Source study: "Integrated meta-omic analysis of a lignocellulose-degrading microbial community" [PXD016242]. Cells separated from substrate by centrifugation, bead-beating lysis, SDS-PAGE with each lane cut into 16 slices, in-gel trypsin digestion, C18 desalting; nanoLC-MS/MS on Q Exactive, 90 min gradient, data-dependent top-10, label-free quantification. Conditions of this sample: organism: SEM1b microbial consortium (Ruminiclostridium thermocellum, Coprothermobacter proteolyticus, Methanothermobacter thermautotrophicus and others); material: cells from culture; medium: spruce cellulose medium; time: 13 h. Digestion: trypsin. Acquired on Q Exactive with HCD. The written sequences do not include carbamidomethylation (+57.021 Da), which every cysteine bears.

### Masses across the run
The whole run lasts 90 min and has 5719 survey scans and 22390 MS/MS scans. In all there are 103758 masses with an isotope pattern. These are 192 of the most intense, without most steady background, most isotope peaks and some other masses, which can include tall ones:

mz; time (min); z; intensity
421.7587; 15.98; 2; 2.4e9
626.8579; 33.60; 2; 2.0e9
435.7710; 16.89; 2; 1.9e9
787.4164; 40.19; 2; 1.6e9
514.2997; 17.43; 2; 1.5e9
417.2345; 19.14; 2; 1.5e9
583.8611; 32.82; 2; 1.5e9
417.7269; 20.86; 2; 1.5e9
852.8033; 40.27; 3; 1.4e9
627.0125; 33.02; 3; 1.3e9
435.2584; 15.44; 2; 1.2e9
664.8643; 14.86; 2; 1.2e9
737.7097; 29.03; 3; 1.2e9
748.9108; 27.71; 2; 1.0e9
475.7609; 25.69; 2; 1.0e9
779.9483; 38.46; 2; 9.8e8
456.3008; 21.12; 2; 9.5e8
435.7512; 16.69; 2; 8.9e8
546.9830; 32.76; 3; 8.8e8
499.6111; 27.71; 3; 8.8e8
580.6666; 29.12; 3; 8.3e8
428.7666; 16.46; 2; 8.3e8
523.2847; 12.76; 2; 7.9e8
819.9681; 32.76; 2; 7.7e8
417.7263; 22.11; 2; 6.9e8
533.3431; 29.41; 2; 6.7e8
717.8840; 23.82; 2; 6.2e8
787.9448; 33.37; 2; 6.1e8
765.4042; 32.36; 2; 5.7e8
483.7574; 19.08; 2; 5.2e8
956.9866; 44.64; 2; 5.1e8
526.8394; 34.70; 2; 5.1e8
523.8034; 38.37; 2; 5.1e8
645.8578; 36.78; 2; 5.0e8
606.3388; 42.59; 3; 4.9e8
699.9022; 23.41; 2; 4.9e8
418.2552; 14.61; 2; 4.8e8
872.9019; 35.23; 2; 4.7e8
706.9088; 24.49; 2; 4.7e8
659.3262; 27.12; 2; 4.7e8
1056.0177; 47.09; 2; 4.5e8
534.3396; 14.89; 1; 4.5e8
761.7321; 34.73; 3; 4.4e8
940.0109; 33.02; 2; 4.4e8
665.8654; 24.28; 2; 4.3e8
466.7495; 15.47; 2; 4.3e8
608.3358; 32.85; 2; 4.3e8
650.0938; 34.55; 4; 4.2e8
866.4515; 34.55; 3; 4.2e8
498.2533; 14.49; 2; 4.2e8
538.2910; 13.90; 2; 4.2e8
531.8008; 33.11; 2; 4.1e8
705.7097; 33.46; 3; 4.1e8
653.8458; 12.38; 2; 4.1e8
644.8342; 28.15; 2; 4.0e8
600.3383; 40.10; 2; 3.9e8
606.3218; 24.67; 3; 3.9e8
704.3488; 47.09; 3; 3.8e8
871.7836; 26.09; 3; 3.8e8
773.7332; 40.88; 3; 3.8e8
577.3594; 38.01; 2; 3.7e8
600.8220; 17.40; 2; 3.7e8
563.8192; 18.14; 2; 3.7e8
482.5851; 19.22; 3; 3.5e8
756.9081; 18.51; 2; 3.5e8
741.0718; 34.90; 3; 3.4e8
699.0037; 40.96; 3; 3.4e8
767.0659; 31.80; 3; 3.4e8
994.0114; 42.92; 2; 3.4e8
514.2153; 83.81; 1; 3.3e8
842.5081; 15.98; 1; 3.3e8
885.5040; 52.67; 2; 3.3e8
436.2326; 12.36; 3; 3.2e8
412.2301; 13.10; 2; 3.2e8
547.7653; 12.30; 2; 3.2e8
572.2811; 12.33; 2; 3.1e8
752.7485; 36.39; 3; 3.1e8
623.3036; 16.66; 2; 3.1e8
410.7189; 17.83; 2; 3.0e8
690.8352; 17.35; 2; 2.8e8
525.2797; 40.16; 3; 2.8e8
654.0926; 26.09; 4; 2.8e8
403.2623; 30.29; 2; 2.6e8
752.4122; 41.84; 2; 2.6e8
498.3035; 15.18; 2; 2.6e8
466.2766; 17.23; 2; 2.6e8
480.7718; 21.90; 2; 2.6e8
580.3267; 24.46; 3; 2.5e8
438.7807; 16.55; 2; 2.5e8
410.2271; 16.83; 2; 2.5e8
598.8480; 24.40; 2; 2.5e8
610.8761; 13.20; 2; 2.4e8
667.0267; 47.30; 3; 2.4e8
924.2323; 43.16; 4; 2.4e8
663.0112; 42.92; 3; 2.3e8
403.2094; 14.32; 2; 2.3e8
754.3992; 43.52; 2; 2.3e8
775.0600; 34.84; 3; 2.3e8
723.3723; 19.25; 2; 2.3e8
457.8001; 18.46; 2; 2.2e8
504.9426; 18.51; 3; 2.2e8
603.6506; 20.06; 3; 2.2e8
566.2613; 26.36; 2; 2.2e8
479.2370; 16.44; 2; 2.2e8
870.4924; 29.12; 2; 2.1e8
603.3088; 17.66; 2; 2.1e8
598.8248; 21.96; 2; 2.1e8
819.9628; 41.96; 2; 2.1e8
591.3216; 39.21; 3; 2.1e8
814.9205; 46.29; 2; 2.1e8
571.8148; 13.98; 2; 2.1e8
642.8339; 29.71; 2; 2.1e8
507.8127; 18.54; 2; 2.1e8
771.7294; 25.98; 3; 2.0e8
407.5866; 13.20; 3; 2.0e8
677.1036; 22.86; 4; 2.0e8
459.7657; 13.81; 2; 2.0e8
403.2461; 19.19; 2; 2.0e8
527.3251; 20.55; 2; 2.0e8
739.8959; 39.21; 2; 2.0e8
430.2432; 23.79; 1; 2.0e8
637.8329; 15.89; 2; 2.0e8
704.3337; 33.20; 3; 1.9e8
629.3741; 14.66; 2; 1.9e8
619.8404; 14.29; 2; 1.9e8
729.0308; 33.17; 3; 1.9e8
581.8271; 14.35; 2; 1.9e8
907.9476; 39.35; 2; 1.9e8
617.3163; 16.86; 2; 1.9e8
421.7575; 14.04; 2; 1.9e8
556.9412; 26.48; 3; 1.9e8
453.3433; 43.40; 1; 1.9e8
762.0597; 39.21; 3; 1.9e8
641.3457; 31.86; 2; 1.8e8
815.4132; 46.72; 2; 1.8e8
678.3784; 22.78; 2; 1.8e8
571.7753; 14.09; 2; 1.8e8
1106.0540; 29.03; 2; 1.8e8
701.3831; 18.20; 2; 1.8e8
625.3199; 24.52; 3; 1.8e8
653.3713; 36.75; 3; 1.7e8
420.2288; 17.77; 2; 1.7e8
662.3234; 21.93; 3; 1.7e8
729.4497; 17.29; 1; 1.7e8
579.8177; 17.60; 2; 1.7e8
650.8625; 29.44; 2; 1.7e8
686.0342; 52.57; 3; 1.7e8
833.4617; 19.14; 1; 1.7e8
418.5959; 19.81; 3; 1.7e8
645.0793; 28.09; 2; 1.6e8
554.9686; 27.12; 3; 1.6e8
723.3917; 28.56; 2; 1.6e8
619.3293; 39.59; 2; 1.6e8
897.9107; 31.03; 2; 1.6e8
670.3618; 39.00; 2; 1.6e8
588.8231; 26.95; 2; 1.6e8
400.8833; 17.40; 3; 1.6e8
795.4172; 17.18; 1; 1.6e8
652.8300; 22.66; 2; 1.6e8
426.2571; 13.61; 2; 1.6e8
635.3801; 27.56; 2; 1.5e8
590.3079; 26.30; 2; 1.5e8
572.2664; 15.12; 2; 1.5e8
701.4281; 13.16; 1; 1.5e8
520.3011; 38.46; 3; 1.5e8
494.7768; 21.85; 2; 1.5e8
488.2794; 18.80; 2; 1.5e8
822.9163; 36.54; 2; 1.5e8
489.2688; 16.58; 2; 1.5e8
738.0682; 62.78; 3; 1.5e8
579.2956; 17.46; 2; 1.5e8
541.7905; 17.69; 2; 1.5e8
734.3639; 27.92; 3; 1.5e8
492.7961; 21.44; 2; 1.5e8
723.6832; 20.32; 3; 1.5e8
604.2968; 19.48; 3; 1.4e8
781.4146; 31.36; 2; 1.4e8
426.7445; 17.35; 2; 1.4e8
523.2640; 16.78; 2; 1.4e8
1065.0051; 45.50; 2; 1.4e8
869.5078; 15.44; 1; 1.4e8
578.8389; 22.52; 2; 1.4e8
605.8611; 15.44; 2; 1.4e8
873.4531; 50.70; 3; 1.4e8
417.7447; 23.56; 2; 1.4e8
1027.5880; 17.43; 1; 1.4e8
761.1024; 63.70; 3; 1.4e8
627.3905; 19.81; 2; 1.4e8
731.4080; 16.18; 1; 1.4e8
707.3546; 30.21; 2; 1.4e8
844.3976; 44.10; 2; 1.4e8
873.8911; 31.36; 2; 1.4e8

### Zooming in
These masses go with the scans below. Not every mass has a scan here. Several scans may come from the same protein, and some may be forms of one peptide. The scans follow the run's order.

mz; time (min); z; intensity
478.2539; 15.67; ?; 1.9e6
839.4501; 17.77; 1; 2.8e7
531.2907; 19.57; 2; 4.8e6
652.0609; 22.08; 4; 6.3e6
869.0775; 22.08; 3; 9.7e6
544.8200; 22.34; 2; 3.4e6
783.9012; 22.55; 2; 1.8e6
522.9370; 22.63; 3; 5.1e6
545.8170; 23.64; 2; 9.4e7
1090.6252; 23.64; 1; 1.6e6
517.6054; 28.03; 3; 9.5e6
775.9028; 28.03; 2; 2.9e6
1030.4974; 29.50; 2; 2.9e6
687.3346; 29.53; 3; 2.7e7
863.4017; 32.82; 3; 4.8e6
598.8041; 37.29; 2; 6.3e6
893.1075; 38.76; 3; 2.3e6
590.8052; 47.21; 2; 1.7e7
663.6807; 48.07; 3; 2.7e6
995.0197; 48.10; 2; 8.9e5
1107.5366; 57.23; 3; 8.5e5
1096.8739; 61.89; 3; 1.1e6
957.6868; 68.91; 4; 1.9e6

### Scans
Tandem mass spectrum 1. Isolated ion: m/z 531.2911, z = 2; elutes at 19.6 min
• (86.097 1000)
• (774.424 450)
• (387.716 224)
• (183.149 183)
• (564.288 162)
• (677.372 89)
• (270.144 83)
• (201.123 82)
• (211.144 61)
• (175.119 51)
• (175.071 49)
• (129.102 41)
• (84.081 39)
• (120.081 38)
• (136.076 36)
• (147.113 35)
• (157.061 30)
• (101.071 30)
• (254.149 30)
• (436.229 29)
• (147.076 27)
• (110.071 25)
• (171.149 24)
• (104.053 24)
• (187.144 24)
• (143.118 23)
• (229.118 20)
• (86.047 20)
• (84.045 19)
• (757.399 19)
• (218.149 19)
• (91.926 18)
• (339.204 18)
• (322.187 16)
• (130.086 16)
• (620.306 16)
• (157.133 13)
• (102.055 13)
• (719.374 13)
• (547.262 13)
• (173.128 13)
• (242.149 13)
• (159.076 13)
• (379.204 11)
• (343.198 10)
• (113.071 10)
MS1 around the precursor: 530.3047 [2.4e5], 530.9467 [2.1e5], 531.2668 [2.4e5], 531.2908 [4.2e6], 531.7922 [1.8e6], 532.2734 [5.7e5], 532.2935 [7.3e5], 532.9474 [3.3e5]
Best match: SSIPIQNFR
Conf.: 0.99
Source protein: HTH-type transcriptional repressor PurR (purR3, L7VR54, Thermoclostridium stercorarium)
Explained peaks: y1 175.119, y2 322.187, y3 436.229, y4 564.288, y5 677.372, y6 774.424, y6²⁺ 387.716, b2 175.071, y4-NH3 547.262, y6-NH3 757.399, y6-NH3²⁺ 379.204, b2-H2O 157.061, b3-H2O 270.144, a2 147.076, int SI-CO 173.128, int IP-CO 183.149, int SI 201.123, int IP 211.144, int IQ 242.149, int PIQ 339.204, Q-NH3 immonium 84.045, L/I immonium 86.097, Q immonium 101.071, F immonium 120.081

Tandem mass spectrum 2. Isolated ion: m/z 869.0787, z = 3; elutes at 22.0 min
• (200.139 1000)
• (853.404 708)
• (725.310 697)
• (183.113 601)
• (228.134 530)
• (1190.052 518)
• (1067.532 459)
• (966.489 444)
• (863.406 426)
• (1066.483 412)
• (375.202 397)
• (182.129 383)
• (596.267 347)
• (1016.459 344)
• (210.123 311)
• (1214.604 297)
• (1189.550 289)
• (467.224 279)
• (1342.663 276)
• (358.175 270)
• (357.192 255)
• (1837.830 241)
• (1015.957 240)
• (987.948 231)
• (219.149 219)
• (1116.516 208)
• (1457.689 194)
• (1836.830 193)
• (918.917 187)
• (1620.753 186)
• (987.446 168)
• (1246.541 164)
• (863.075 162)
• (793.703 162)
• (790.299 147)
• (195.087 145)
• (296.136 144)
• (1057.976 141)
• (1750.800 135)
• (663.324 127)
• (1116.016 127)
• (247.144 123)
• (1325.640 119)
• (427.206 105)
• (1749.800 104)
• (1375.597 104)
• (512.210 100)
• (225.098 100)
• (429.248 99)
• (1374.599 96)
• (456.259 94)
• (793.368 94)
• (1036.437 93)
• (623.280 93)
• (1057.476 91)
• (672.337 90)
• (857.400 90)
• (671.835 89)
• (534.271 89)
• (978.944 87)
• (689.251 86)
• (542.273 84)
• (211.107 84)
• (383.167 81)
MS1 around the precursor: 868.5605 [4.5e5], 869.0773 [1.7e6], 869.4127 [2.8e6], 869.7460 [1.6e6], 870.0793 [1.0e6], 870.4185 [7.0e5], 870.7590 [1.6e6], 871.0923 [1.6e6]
Best match: QVFVTGHSEYDQFTLKEEYER
Conf.: 0.99
Source protein: Homoserine O-acetyltransferase (metAA, A3DGI7, Acetivibrio thermocellus)
Explained peaks: y3 467.224, y4 596.267, y5 725.310, y6 853.404, y6²⁺ 427.206, y7 966.489, y8 1067.532, y8²⁺ 534.271, y9 1214.604, y10 1342.663, y10²⁺ 671.835, y11 1457.689, y12 1620.753, y13 1749.800, y14 1836.830, y14²⁺ 918.917, y15²⁺ 987.446, y16²⁺ 1015.957, y17²⁺ 1066.483, y18²⁺ 1116.016, y19²⁺ 1189.550, y19³⁺ 793.368, b2 228.134, b3 375.202, y10-NH3 1325.640, y10-NH3²⁺ 663.324, y17-H2O²⁺ 1057.476, y17-NH3²⁺ 1057.976, b2-H2O 210.123, b2-NH3 211.107, b3-H2O 357.192, b3-NH3 358.175, b4-H2O 456.259, b11-NH3 1246.541, b11-H2O²⁺ 623.280, b12-NH3 1374.599, a2 200.139, precursor-H2O³⁺ 863.075, precursor-NH3³⁺ 863.406, int GH 195.087, int VF-CO 219.149, int HS 225.098, int VF 247.144, int TGH 296.136, int TGHS 383.167, y10²⁺ iso1 672.337, y19³⁺ iso1 793.703, y15²⁺ iso1 987.948, y16²⁺ iso1 1016.459, y18²⁺ iso1 1116.516, y19²⁺ iso1 1190.052, b12-NH3 iso1 1375.597, y13 iso1 1750.800, y14 iso1 1837.830

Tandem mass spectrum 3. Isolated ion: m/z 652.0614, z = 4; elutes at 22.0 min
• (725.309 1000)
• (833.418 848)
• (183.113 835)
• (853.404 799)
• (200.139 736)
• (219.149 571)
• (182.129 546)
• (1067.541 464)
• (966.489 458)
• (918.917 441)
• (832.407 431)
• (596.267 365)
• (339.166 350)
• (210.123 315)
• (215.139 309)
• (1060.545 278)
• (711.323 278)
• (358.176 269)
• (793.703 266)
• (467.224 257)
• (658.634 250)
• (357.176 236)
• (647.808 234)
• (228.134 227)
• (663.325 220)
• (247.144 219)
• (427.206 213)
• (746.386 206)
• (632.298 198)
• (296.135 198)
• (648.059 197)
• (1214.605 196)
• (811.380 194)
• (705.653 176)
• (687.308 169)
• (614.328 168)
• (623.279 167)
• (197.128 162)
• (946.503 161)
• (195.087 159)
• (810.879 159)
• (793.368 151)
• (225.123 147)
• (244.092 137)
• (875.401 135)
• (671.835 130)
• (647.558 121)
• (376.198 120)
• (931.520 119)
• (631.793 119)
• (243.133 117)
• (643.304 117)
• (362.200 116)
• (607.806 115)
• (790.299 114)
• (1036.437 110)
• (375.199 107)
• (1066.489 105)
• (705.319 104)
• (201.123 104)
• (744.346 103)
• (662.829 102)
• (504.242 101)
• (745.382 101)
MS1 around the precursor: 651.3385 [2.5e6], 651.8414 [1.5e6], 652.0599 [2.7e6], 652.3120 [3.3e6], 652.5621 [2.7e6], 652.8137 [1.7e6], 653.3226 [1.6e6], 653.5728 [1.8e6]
Same neutral mass as scan 2, in a different charge state and at about the same time. Shared peaks include that scan's y6²⁺, y7, y8, y9, y10²⁺, y14²⁺, y17²⁺ and y19³⁺.
Best match: QVFVTGHSEYDQFTLKEEYER
Conf.: 0.99
Source protein: Homoserine O-acetyltransferase (metAA, A3DGI7, Acetivibrio thermocellus)
Explained peaks: y3 467.224, y4 596.267, y5 725.309, y6 853.404, y6²⁺ 427.206, y7 966.489, y8 1067.541, y9 1214.605, y9²⁺ 607.806, y10²⁺ 671.835, y12²⁺ 810.879, y13²⁺ 875.401, y14²⁺ 918.917, y15³⁺ 658.634, y17²⁺ 1066.489, y17³⁺ 711.323, y18³⁺ 744.346, y19³⁺ 793.368, b2 228.134, b3 375.199, y10-H2O²⁺ 662.829, y10-NH3²⁺ 663.325, b2-H2O 210.123, b3-NH3 358.176, b6-H2O 614.328, b7-H2O²⁺ 376.198, b11-H2O²⁺ 623.279, b12-H2O²⁺ 687.308, a2 200.139, precursor-H2O⁴⁺ 647.558, precursor-NH3⁴⁺ 647.808, int VT-H2O 183.113, int GH 195.087, int TL-H2O 197.128, int VT 201.123, int TL 215.139, int VF-CO 219.149, int DQ 244.092, int VF 247.144, int TGH 296.135, precursor-NH3⁴⁺ iso1 648.059, y19³⁺ iso1 793.703, y12²⁺ iso1 811.380

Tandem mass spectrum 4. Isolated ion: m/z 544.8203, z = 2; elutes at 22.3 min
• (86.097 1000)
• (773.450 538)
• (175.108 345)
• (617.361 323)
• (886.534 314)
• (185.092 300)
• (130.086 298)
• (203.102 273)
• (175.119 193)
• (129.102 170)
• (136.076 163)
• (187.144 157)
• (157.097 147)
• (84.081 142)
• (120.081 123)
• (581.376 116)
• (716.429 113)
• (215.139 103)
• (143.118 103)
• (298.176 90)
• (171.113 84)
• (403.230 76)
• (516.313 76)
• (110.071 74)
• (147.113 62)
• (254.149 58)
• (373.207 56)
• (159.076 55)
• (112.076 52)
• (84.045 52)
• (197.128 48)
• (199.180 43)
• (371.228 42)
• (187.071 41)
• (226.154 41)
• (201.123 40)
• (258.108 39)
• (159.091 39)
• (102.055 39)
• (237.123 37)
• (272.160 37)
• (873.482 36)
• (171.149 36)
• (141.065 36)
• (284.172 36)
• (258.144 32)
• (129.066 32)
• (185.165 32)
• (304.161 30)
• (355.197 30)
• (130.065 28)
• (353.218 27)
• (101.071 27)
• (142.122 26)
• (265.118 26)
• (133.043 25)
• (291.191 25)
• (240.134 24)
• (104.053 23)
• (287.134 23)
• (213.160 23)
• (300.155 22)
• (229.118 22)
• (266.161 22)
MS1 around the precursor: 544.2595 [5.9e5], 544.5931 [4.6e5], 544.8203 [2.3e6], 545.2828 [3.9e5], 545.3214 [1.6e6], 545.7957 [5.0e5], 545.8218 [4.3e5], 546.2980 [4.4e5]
Best match: TTLGVTLVER
Conf.: 0.99
Source protein: HTH-type transcriptional repressor PurR (purR3, L7VR54, Thermoclostridium stercorarium)
Explained peaks: y1 175.119, y2 304.161, y3 403.230, y4 516.313, y5 617.361, y6 716.429, y7 773.450, y8 886.534, b2 203.102, b4 373.207, y2-NH3 287.134, b2-H2O 185.092, b3-H2O 298.176, b4-H2O 355.197, a2 175.108, int GV-CO 129.102, int LG-CO 143.118, int GV 157.097, int LG 171.113, int LV-CO 185.165, int TL-CO 187.144, int TL-H2O 197.128, int VT 201.123, int LV 213.160, int TL 215.139, int VE 229.118, int GVT-H2O 240.134, int TLG-H2O 254.149, int GVT 258.144, int TLG 272.160, int TLGV 371.228, E-H2O immonium 84.045, L/I immonium 86.097, E immonium 102.055

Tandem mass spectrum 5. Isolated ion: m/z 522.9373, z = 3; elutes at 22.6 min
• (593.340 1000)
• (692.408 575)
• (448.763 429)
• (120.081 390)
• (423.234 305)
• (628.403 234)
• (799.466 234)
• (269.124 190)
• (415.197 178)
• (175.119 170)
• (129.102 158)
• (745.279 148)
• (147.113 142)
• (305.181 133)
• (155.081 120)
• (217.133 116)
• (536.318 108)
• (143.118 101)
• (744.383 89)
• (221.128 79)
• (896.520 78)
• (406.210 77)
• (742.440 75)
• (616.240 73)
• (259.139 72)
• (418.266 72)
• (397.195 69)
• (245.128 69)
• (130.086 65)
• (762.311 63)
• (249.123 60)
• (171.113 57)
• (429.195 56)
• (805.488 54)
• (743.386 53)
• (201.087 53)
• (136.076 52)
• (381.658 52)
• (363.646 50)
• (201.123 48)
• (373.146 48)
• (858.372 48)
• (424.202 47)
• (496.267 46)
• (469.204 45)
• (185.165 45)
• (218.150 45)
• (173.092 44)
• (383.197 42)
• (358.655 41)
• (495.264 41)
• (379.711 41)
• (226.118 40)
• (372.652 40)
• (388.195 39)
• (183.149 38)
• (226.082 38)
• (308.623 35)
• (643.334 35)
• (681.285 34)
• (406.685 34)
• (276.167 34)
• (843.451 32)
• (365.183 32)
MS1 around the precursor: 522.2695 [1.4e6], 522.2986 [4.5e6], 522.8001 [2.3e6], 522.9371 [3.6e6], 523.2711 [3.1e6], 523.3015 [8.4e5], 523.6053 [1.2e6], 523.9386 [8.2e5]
Best match: QNKDM(+15.99)ELVGIFTR
Conf.: 0.99
Source protein: Meso-diaminopimelate D-dehydrogenase (ddh, A3DDX7, Acetivibrio thermocellus)
Explained peaks: y1 175.119, y2 276.167, y3 423.234, y4 536.318, y5 593.340, y6 692.408, y7 805.488, b6 762.311, b6²⁺ 381.658, y2-NH3 259.139, y3-NH3 406.210, b2-NH3 226.082, b4-NH3 469.204, b5-NH3 616.240, b5-NH3²⁺ 308.623, b6-NH3 745.279, b6-H2O²⁺ 372.652, b6-NH3²⁺ 373.146, b7-NH3 858.372, b7-H2O²⁺ 429.195, int GI-CO 143.118, int GI 171.113, int FT-CO 221.128, int FT 249.123, F immonium 120.081
Likely also present: FPGNPILSAK [z=2] - y1 147.113, y2 218.150, b2 245.128, y3 305.181, y4 418.266, y6 628.403, y7 742.440, y8 799.466, y9 896.520

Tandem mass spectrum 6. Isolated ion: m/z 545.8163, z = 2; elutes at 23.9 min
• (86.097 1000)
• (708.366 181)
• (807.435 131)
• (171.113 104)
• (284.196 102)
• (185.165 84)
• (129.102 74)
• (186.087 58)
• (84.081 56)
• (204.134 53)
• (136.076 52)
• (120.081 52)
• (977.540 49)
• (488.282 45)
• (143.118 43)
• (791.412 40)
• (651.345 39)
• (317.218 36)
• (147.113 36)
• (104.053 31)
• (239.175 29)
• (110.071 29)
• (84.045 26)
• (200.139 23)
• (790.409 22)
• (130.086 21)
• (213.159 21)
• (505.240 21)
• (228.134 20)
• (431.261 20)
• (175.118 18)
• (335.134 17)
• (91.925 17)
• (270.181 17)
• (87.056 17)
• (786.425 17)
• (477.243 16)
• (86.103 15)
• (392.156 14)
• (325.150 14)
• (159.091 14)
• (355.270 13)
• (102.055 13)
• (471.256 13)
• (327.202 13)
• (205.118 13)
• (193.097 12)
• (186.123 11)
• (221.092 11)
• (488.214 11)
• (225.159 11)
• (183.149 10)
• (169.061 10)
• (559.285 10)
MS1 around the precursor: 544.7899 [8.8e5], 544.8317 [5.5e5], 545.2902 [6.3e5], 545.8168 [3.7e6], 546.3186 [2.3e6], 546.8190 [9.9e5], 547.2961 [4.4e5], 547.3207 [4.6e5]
Best match: IGIVGYGNLGK
Conf.: 0.99
Source protein: Meso-diaminopimelate D-dehydrogenase (ddh, A3DDX7, Acetivibrio thermocellus)
Explained peaks: y1 147.113, y2 204.134, y3 317.218, y4 431.261, y5 488.282, y6 651.345, y7 708.366, y8 807.435, y10 977.540, b2 171.113, b3 284.196, y1-H2O 129.102, y1-NH3 130.086, y2-H2O 186.123, y5-NH3 471.256, y8-NH3 790.409, a2 143.118, int IV-CO 185.165, int GY-CO 193.097, int NL-CO 200.139, int IV 213.159, int GY 221.092, int NL 228.134, int GIV 270.181, int GIVG 327.202, int YGN 335.134, int GYGN 392.156, K-NH3 immonium 84.081, L/I immonium 86.097, N immonium 87.056, Y immonium 136.076

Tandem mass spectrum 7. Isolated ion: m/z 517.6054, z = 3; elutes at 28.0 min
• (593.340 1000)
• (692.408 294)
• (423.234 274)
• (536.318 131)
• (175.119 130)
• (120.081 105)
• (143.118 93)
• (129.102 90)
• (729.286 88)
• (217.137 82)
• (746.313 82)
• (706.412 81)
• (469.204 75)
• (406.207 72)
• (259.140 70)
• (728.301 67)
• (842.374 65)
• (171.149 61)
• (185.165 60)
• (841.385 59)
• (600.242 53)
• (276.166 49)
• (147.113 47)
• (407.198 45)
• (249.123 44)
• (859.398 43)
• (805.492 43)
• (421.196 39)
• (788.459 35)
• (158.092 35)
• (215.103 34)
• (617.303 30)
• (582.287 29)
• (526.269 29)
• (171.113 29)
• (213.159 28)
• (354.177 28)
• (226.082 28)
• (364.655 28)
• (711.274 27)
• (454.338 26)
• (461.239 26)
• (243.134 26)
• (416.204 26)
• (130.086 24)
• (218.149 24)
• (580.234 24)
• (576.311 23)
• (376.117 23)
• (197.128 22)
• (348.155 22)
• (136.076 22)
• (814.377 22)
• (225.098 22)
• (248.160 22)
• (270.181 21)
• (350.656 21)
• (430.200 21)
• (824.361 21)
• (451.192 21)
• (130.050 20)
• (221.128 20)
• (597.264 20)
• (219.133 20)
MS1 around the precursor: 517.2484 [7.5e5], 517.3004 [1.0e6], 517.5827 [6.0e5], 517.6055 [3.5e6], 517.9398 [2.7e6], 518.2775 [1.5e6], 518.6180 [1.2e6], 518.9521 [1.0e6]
Relative to scan 5, the neutral mass is about 16.00 Da lighter. The peaks in common include that scan's y1, y2, y3, y4, y5, y6 and y7. Moved by the same mass: scan 5's b6 to 746.313.
Best match: QNKDMELVGIFTR
Conf.: 0.99
Source protein: Meso-diaminopimelate D-dehydrogenase (ddh, A3DDX7, Acetivibrio thermocellus)
Explained peaks: y1 175.119, y2 276.166, y3 423.234, y4 536.318, y5 593.340, y6 692.408, y7 805.492, b6 746.313, b7 859.398, b7²⁺ 430.200, y1-NH3 158.092, y2-NH3 259.140, y3-NH3 406.207, y5-NH3 576.311, y7-NH3 788.459, y10-NH3²⁺ 582.287, b2-H2O 225.098, b2-NH3 226.082, b3-NH3 354.177, b4-NH3 469.204, b5-NH3 600.242, b6-H2O 728.301, b6-NH3 729.286, b6-H2O²⁺ 364.655, b7-H2O 841.385, b7-NH3 842.374, b7-H2O²⁺ 421.196, int GI-CO 143.118, int GI 171.113, int LV-CO 185.165, int LV 213.159, int FT-CO 221.128, int EL 243.134, int FT 249.123, int LVG 270.181, int DME 376.117, F immonium 120.081

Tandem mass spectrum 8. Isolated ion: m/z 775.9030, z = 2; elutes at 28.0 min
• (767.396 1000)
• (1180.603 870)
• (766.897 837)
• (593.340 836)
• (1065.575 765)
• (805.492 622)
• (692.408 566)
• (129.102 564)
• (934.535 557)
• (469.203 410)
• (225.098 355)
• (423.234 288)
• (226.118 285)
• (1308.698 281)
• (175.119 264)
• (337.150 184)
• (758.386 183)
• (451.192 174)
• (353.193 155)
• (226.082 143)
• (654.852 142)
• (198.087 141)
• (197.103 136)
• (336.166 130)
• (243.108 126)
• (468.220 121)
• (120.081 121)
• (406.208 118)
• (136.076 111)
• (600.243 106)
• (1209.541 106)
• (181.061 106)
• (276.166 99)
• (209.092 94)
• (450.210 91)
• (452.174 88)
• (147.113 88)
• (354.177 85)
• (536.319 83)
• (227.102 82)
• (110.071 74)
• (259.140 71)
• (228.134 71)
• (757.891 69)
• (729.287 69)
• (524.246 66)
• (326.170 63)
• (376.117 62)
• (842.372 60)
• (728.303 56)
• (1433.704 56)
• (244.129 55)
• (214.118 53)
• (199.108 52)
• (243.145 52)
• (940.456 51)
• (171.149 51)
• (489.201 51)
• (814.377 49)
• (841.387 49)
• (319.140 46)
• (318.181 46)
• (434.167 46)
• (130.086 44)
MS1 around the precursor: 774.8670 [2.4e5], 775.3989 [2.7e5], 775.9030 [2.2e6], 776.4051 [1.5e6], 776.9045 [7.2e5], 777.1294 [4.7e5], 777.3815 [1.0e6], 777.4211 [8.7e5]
The same neutral mass as scan 7, in a different charge state and at about the same time. Recurring here: scan 7's y1, y2, y3, y4, y5, y6 and y7.
Best match: QNKDMELVGIFTR
Conf.: 0.99
Source protein: Meso-diaminopimelate D-dehydrogenase (ddh, A3DDX7, Acetivibrio thermocellus)
Explained peaks: y1 175.119, y2 276.166, y3 423.234, y4 536.319, y5 593.340, y6 692.408, y7 805.492, y8 934.535, y9 1065.575, y10 1180.603, y11 1308.698, y11²⁺ 654.852, b2 243.108, y2-NH3 259.140, y3-NH3 406.208, b2-H2O 225.098, b2-NH3 226.082, b3-H2O 353.193, b3-NH3 354.177, b4-H2O 468.220, b4-NH3 469.203, b5-NH3 600.243, b6-H2O 728.303, b6-NH3 729.287, b7-H2O 841.387, b7-NH3 842.372, b8-H2O 940.456, precursor-H2O²⁺ 766.897, precursor-NH3²⁺ 767.396, int NK 243.145, int KD 244.129, int GIF 318.181, int DME 376.117, int DMEL 489.201, F immonium 120.081

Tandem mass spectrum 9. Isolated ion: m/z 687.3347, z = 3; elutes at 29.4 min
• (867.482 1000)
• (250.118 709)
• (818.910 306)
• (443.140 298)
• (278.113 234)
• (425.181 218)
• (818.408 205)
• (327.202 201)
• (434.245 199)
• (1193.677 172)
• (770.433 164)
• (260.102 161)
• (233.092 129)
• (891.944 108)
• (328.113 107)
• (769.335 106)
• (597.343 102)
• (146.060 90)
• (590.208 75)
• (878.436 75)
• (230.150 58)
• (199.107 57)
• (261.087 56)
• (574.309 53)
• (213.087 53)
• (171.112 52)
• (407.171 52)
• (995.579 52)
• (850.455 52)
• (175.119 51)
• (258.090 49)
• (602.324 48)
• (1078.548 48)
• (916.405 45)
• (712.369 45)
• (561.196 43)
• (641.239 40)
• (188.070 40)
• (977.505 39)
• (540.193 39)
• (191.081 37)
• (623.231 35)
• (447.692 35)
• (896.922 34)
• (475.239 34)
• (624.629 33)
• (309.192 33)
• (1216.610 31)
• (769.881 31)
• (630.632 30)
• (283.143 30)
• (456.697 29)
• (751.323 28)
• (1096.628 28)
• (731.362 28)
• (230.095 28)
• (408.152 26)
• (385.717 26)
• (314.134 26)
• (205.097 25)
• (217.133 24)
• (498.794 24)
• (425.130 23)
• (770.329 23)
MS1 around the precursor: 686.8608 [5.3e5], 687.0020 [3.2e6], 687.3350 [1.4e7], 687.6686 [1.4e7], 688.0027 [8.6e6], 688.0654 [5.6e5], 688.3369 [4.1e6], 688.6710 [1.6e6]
Best match: NYFPDDDPTKPPVVNWR
Conf.: 0.99
Source protein: Homoserine O-acetyltransferase (metAA, A3DGI7, Acetivibrio thermocellus)
Explained peaks: y1 175.119, y3 475.239, y4 574.309, y6 770.433, y6²⁺ 385.717, y7 867.482, y7²⁺ 434.245, y8 995.579, y9 1096.628, y10 1193.677, y10²⁺ 597.343, y12²⁺ 712.369, y13²⁺ 769.881, y14²⁺ 818.408, y15²⁺ 891.944, b2 278.113, b3 425.181, y7-NH3 850.455, b2-H2O 260.102, b2-NH3 261.087, b3-H2O 407.171, b3-NH3 408.152, a2 250.118, int PT-CO 171.112, int PT 199.107, int PD 213.087, int TK 230.150, int PTK-H2O 309.192, int DPT 314.134, int PTK 327.202, int PDD 328.113, int PDDD 443.140, int PDDDP 540.193, int PDDDPT 641.239, y14²⁺ iso1 818.910

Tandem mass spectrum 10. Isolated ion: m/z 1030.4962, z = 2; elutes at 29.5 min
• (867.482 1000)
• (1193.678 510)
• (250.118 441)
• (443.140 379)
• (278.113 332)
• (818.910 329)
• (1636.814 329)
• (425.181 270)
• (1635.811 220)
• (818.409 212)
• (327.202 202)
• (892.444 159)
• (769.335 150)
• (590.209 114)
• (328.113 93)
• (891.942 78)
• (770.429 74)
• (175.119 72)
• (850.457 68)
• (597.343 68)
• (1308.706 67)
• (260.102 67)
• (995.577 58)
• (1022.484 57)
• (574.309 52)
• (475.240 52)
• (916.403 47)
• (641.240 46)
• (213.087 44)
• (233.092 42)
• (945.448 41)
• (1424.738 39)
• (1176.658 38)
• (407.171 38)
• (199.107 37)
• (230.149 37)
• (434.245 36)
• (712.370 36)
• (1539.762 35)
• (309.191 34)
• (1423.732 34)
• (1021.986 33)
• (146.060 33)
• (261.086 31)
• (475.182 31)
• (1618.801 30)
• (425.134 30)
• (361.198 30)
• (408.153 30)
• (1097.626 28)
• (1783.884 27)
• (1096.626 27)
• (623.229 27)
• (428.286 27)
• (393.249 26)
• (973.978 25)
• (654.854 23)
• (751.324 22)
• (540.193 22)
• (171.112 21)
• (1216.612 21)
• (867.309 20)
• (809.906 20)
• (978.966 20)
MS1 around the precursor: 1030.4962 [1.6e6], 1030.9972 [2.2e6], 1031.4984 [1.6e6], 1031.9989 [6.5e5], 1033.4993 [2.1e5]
Same neutral mass as scan 9, in a different charge state and at about the same time. Recurring here: scan 9's y7, y8, y9, y10, y10²⁺, y12²⁺, y14²⁺ and y15²⁺.
Best match: NYFPDDDPTKPPVVNWR
Conf.: 0.99
Source protein: Homoserine O-acetyltransferase (metAA, A3DGI7, Acetivibrio thermocellus)
Explained peaks: y1 175.119, y2 361.198, y3 475.240, y4 574.309, y6 770.429, y7 867.482, y8 995.577, y9 1096.626, y10 1193.678, y10²⁺ 597.343, y11 1308.706, y11²⁺ 654.854, y12 1423.732, y12²⁺ 712.370, y14 1635.811, y14²⁺ 818.409, y15²⁺ 891.942, b2 278.113, b3 425.181, b7 867.309, y7-NH3 850.457, y10-NH3 1176.658, b2-H2O 260.102, b2-NH3 261.086, b3-H2O 407.171, b3-NH3 408.153, a2 250.118, precursor-NH3²⁺ 1021.986, int PT-CO 171.112, int PT 199.107, int PD 213.087, int TK 230.149, int PTK-H2O 309.191, int PTK 327.202, int PDD 328.113, int PPVV 393.249, int PDDD 443.140, int FPDD 475.182, int PDDDP 540.193, int PDDDPT 641.240, y14²⁺ iso1 818.910, y15²⁺ iso1 892.444, precursor-NH3²⁺ iso1 1022.484, y9 iso1 1097.626, y12 iso1 1424.738, y14 iso1 1636.814

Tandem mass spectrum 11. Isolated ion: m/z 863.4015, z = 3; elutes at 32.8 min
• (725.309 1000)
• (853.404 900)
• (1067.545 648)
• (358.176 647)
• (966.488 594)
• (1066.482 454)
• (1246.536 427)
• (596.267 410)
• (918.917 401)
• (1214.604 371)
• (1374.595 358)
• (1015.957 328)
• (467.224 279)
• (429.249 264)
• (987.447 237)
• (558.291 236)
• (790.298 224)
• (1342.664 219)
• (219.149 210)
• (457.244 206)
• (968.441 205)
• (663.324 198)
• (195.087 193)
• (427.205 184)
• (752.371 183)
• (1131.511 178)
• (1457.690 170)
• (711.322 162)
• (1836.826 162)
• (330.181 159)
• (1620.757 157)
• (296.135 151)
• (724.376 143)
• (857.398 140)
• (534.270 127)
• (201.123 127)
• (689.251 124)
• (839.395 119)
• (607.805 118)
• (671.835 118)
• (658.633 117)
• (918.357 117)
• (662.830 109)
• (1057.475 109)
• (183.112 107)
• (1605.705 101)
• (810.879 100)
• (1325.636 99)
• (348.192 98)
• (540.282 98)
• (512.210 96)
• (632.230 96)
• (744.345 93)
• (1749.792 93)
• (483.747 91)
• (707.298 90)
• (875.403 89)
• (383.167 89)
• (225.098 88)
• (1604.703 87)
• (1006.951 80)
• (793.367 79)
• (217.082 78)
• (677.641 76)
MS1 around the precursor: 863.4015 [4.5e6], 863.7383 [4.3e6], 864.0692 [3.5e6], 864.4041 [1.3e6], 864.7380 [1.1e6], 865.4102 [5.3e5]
Against scan 2, this peptide measures about 17.03 Da lighter. Shared peaks include that scan's y12, y13, y14, y14²⁺, y15²⁺, y16²⁺, y17²⁺ and y19³⁺. Shifted by that mass: scan 2's b3 to 358.176.
Best match: (-17.03)-QVFVTGHSEYDQFTLKEEYER
Conf.: 0.99
Source protein: Homoserine O-acetyltransferase (metAA, A3DGI7, Acetivibrio thermocellus)
Explained peaks: y3 467.224, y4 596.267, y5 725.309, y6 853.404, y6²⁺ 427.205, y7 966.488, y7²⁺ 483.747, y8 1067.545, y8²⁺ 534.270, y9 1214.604, y9²⁺ 607.805, y10 1342.664, y10²⁺ 671.835, y11 1457.690, y12 1620.757, y12²⁺ 810.879, y13 1749.792, y13²⁺ 875.403, y14 1836.826, y14²⁺ 918.917, y15²⁺ 987.447, y16²⁺ 1015.957, y17²⁺ 1066.482, y18³⁺ 744.345, y19³⁺ 793.367, b3 358.176, b4 457.244, b5 558.291, b7 752.371, b9 968.441, b10 1131.511, b11 1246.536, b12 1374.595, y5-H2O 707.298, y10-NH3 1325.636, y10-H2O²⁺ 662.830, y10-NH3²⁺ 663.324, y16-H2O²⁺ 1006.951, y17-H2O²⁺ 1057.475, b5-H2O 540.282, b14-H2O 1604.703, a2 183.112, a3 330.181, a4 429.249, a7 724.376, precursor-H2O³⁺ 857.398, int GH 195.087, int VT 201.123, int SE 217.082, int HS 225.098, int TGH 296.135, int FVT 348.192, int TGHS 383.167, b14-H2O iso1 1605.705

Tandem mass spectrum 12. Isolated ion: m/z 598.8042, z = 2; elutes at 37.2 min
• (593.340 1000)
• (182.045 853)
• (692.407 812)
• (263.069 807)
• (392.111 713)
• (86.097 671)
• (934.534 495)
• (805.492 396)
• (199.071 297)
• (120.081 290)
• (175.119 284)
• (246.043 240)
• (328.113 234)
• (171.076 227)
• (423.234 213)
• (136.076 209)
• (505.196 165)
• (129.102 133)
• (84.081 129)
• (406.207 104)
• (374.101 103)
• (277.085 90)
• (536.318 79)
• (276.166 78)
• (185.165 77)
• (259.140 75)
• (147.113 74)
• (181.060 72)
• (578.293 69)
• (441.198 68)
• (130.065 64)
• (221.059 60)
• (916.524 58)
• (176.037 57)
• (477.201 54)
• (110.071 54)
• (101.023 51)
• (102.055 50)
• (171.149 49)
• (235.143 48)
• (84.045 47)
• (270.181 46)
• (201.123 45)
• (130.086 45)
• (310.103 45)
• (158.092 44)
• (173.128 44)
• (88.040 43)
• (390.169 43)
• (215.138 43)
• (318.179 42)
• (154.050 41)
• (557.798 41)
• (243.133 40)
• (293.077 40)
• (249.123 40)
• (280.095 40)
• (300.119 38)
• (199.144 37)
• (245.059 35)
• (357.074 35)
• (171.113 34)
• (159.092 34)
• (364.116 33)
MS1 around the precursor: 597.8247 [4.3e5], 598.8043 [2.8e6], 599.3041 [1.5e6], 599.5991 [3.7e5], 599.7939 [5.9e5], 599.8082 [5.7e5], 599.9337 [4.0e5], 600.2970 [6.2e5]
Relative to scan 5, this peptide measures about 370.20 Da lighter. Recurring here: scan 5's y1, y2, y3, y4, y5, y6 and y7. Shifted by that mass: scan 5's b6 to 392.111 (b3 here).
Best match: DM(+15.99)ELVGIFTR
Conf.: 0.99
Source protein: Meso-diaminopimelate D-dehydrogenase (ddh, A3DDX7, Acetivibrio thermocellus)
Explained peaks: y1 175.119, y2 276.166, y3 423.234, y4 536.318, y5 593.340, y6 692.407, y7 805.492, y8 934.534, b2 263.069, b3 392.111, b4 505.196, y1-NH3 158.092, y2-NH3 259.140, y3-NH3 406.207, y8-H2O 916.524, b2-CH4SO 199.071, b2-H2O 245.059, b3-CH4SO 328.113, b3-H2O 374.101, b4-CH4SO 441.198, a1 88.040, a3 364.116, a4 477.201, int GI 171.113, int EL-CO 215.138, int EL 243.133, int FT 249.123, int LVG 270.181, int M(+15.99)E 277.085, int GIF 318.179, int M(+15.99)EL 390.169, E-H2O immonium 84.045, L/I immonium 86.097, E immonium 102.055, F immonium 120.081

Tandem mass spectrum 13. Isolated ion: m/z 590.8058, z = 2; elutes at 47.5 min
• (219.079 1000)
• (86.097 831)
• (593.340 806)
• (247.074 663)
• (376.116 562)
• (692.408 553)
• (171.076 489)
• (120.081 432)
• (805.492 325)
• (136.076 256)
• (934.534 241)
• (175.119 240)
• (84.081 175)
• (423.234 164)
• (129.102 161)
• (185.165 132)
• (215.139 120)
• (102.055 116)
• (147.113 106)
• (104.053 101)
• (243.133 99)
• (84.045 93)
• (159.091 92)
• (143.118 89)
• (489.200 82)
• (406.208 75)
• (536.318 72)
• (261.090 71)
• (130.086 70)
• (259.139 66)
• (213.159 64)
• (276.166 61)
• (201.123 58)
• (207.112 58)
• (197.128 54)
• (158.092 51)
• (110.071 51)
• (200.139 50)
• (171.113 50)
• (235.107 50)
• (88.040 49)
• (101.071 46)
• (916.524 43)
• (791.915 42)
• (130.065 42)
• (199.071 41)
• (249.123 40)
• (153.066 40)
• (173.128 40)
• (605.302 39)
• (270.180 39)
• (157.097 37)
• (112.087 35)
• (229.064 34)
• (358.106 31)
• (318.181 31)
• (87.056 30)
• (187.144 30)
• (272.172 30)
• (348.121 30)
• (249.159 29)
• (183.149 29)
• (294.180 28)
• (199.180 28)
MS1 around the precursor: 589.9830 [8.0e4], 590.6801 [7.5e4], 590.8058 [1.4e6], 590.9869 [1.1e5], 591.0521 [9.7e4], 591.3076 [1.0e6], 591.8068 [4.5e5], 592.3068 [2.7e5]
Against scan 12, the neutral mass is about 16.00 Da lighter. Shared peaks include that scan's y1, y2, y3, y4, y5, y6, y7 and y8. Shifted by that mass: that scan's b2 to 247.074, b3 to 376.116, b4 to 489.200.
Best match: DMELVGIFTR
Conf.: 0.99
Source protein: Meso-diaminopimelate D-dehydrogenase (ddh, A3DDX7, Acetivibrio thermocellus)
Explained peaks: y1 175.119, y2 276.166, y3 423.234, y4 536.318, y5 593.340, y6 692.408, y7 805.492, y8 934.534, b2 247.074, b3 376.116, b4 489.200, y1-NH3 158.092, y2-NH3 259.139, y3-NH3 406.208, y8-H2O 916.524, b2-H2O 229.064, b3-H2O 358.106, a1 88.040, a2 219.079, a3 348.121, int VG-CO 129.102, int GI-CO 143.118, int VG 157.097, int GI 171.113, int LV-CO 185.165, int LV 213.159, int EL-CO 215.139, int EL 243.133, int FT 249.123, int ME 261.090, int LVG 270.180, int GIF 318.181, E-H2O immonium 84.045, L/I immonium 86.097, E immonium 102.055, M immonium 104.053, R-NH3 immonium 112.087, F immonium 120.081

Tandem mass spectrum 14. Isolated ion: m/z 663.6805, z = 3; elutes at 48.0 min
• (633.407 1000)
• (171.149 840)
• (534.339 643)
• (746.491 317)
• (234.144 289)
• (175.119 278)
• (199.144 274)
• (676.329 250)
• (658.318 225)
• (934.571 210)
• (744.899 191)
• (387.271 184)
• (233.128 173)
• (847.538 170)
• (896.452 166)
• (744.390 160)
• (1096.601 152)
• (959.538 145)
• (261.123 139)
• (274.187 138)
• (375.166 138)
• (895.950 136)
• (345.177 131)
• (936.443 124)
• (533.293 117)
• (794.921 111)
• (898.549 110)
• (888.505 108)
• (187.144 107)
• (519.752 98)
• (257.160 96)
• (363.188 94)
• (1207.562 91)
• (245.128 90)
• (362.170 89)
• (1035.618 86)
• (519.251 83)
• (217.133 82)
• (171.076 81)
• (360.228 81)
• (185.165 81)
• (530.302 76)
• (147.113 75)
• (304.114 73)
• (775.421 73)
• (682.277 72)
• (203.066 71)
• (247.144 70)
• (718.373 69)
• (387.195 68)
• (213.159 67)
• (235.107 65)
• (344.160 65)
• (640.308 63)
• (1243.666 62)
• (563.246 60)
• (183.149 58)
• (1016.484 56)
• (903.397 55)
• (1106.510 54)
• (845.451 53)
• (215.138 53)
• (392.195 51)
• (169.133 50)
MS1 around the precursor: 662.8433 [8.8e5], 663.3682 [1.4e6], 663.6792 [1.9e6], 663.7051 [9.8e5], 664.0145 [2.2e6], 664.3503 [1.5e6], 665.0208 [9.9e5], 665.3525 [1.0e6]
Best match: VVSDTPFFHALIEGIESK
Conf.: 0.99
Source protein: HTH-type transcriptional repressor PurR (purR3, L7VR54, Thermoclostridium stercorarium)
Explained peaks: y1 147.113, y2 234.144, y3 363.188, y5 533.293, y7 775.421, y8 888.505, y9 959.538, y10 1096.601, y11 1243.666, y13²⁺ 744.390, y14²⁺ 794.921, y16²⁺ 895.950, b2 199.144, y3-H2O 345.177, a2 171.149, int SDT 304.114, int PFF 392.195, y13²⁺ iso1 744.899, y16²⁺ iso1 896.452

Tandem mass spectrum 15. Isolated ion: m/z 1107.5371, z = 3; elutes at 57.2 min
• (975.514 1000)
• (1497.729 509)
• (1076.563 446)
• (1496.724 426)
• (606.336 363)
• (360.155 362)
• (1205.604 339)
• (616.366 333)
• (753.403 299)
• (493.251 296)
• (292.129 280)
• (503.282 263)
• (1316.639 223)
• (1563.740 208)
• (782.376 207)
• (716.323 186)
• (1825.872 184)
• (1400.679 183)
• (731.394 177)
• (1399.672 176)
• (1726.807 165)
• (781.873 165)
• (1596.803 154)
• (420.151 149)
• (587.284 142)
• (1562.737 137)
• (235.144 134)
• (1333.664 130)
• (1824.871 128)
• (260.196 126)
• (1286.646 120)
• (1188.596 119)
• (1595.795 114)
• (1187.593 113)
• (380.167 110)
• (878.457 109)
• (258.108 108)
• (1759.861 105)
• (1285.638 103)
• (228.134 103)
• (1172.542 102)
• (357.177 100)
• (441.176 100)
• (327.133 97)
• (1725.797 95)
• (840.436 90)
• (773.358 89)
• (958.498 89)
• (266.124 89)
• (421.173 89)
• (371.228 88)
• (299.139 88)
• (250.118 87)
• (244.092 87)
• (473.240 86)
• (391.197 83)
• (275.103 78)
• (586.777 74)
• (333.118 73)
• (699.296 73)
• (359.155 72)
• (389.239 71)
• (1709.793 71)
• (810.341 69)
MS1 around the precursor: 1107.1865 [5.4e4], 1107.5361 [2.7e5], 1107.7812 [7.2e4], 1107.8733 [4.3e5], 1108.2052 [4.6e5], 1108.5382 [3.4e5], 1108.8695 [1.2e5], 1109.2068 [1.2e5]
Best match: GHANLLFSNW(+31.99)LNYYVYQETPFDLNELK
Conf.: 0.90
Source protein: Homoserine O-acetyltransferase (metAA, A3DGI7, Acetivibrio thermocellus)
Explained peaks: y2 260.196, y3 389.239, y4 503.282, y5 616.366, y6 731.394, y7 878.457, y8 975.514, y9 1076.563, y10 1205.604, y11 1333.664, y12 1496.724, y13 1595.795, b3 266.124, b4 380.167, b5 493.251, b6 606.336, b7 753.403, b8 840.436, b10 1172.542, b10²⁺ 586.777, b11 1285.638, b12 1399.672, b13 1562.737, b13²⁺ 781.873, b14 1725.797, b15 1824.871, y3-H2O 371.228, y10-H2O 1187.593, y11-NH3 1316.639, b13-NH3²⁺ 773.358, int NL 228.134, int NE 244.092, int QE 258.108, int YQ 292.129, int YY-CO 299.139, int YY 327.133, int NW(+31.99) 333.118, int LNE 357.177, int QET 359.155, int PFD 360.155, int LNY 391.197, int SNW(+31.99) 420.151, int YQE 421.173, int NYY 441.176, int PFDL 473.240, int PFDLN 587.284, int PFDLNE 716.323, b13²⁺ iso1 782.376, y10-H2O iso1 1188.596, b11 iso1 1286.646, b12 iso1 1400.679, y12 iso1 1497.729, b13 iso1 1563.740, y13 iso1 1596.803, b14 iso1 1726.807, b15 iso1 1825.872

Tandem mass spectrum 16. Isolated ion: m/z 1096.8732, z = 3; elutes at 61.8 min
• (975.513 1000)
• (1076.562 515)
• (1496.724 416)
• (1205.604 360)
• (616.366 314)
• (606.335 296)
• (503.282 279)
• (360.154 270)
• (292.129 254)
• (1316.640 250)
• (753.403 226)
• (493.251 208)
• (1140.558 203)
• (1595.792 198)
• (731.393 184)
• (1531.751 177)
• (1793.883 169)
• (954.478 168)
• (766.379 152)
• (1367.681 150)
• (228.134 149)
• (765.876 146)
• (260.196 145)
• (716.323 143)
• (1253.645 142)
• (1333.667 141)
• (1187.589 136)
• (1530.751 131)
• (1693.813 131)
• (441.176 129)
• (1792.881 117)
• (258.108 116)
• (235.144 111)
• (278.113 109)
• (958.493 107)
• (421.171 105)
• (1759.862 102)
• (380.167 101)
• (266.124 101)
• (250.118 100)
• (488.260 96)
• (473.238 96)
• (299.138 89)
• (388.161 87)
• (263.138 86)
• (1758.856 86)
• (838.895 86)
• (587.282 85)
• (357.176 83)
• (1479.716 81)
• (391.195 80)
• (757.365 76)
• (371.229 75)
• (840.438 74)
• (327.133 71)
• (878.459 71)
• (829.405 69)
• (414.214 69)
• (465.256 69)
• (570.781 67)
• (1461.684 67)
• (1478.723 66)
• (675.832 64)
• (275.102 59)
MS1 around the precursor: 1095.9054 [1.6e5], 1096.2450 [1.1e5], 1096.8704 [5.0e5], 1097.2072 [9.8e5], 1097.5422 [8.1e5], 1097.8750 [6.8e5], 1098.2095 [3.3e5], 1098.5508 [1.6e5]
Against scan 15, the neutral mass is about 31.99 Da lighter. Recurring here: scan 15's y6, y7, y8, y9, y10, y11, y12 and y13. Moved by the same mass, divided by the ion's charge: scan 15's b10 to 1140.558, b10²⁺ to 570.781, b11 to 1253.645, b12 to 1367.681, b13 to 1530.751.
Best match: GHANLLFSNWLNYYVYQETPFDLNELK
Conf.: 0.99
Source protein: Homoserine O-acetyltransferase (metAA, A3DGI7, Acetivibrio thermocellus)
Explained peaks: y2 260.196, y4 503.282, y5 616.366, y6 731.393, y7 878.459, y8 975.513, y8²⁺ 488.260, y9 1076.562, y10 1205.604, y11 1333.667, y12 1496.724, y13 1595.792, y14 1758.856, b3 266.124, b4 380.167, b5 493.251, b6 606.335, b7 753.403, b8 840.438, b9 954.478, b10 1140.558, b10²⁺ 570.781, b11 1253.645, b12 1367.681, b13 1530.751, b13²⁺ 765.876, b14 1693.813, b15 1792.881, y3-H2O 371.229, y8-NH3 958.493, y10-H2O 1187.589, y11-NH3 1316.640, y12-H2O 1478.723, b12-NH3²⁺ 675.832, b13-NH3²⁺ 757.365, b14-NH3²⁺ 838.895, a5 465.256, int NL 228.134, int YV-CO 235.144, int NY-CO 250.118, int QE 258.108, int YV 263.138, int NY 278.113, int YQ 292.129, int YY-CO 299.138, int YY 327.133, int LNE 357.176, int PFD 360.154, int SNW 388.161, int LNY 391.195, int NWL 414.214, int YQE 421.171, int NYY 441.176, int PFDL 473.238, int PFDLN 587.282, int PFDLNE 716.323, b13²⁺ iso1 766.379, y12-H2O iso1 1479.716, b13 iso1 1531.751, y14 iso1 1759.862, b15 iso1 1793.883

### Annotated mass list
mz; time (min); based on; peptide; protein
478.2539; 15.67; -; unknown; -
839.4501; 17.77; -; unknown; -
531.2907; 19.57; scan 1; SSIPIQNFR; purR3
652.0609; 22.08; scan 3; QVFVTGHSEYDQFTLKEEYER; metAA
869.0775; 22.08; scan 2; QVFVTGHSEYDQFTLKEEYER; metAA
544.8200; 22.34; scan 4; TTLGVTLVER; purR3
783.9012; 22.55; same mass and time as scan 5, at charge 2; QNKDM(+15.99)ELVGIFTR; ddh
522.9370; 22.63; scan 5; QNKDM(+15.99)ELVGIFTR; ddh
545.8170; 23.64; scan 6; IGIVGYGNLGK; ddh
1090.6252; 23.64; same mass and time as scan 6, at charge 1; IGIVGYGNLGK; ddh
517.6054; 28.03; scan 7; QNKDMELVGIFTR; ddh
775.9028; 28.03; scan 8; QNKDMELVGIFTR; ddh
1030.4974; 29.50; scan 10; NYFPDDDPTKPPVVNWR; metAA
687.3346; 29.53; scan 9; NYFPDDDPTKPPVVNWR; metAA
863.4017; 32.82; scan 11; (-17.03)-QVFVTGHSEYDQFTLKEEYER; metAA
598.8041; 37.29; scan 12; DM(+15.99)ELVGIFTR; ddh
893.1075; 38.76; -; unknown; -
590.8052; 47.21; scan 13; DMELVGIFTR; ddh
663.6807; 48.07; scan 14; VVSDTPFFHALIEGIESK; purR3
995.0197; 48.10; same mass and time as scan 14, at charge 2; VVSDTPFFHALIEGIESK; purR3
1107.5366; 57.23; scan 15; GHANLLFSNW(+31.99)LNYYVYQETPFDLNELK; metAA
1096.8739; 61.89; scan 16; GHANLLFSNWLNYYVYQETPFDLNELK; metAA
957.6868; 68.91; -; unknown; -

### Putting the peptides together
- Scans 1, 4 and 14: 3 peptides of HTH-type transcriptional repressor PurR (purR3, L7VR54, Thermoclostridium stercorarium). These scans cover residues 73-90, 189-197 and 323-332 of its 339 residues.
- Scans 2, 3, 9, 10, 11, 15 and 16: 3 peptides of Homoserine O-acetyltransferase (metAA, A3DGI7, Acetivibrio thermocellus). These scans cover residues 229-249 and 262-305 of its 305 residues.
- Scans 5, 6, 7, 8, 12 and 13: 3 peptides of Meso-diaminopimelate D-dehydrogenase (ddh, A3DDX7, Acetivibrio thermocellus). These scans cover residues 11-21 and 29-41 of its 334 residues.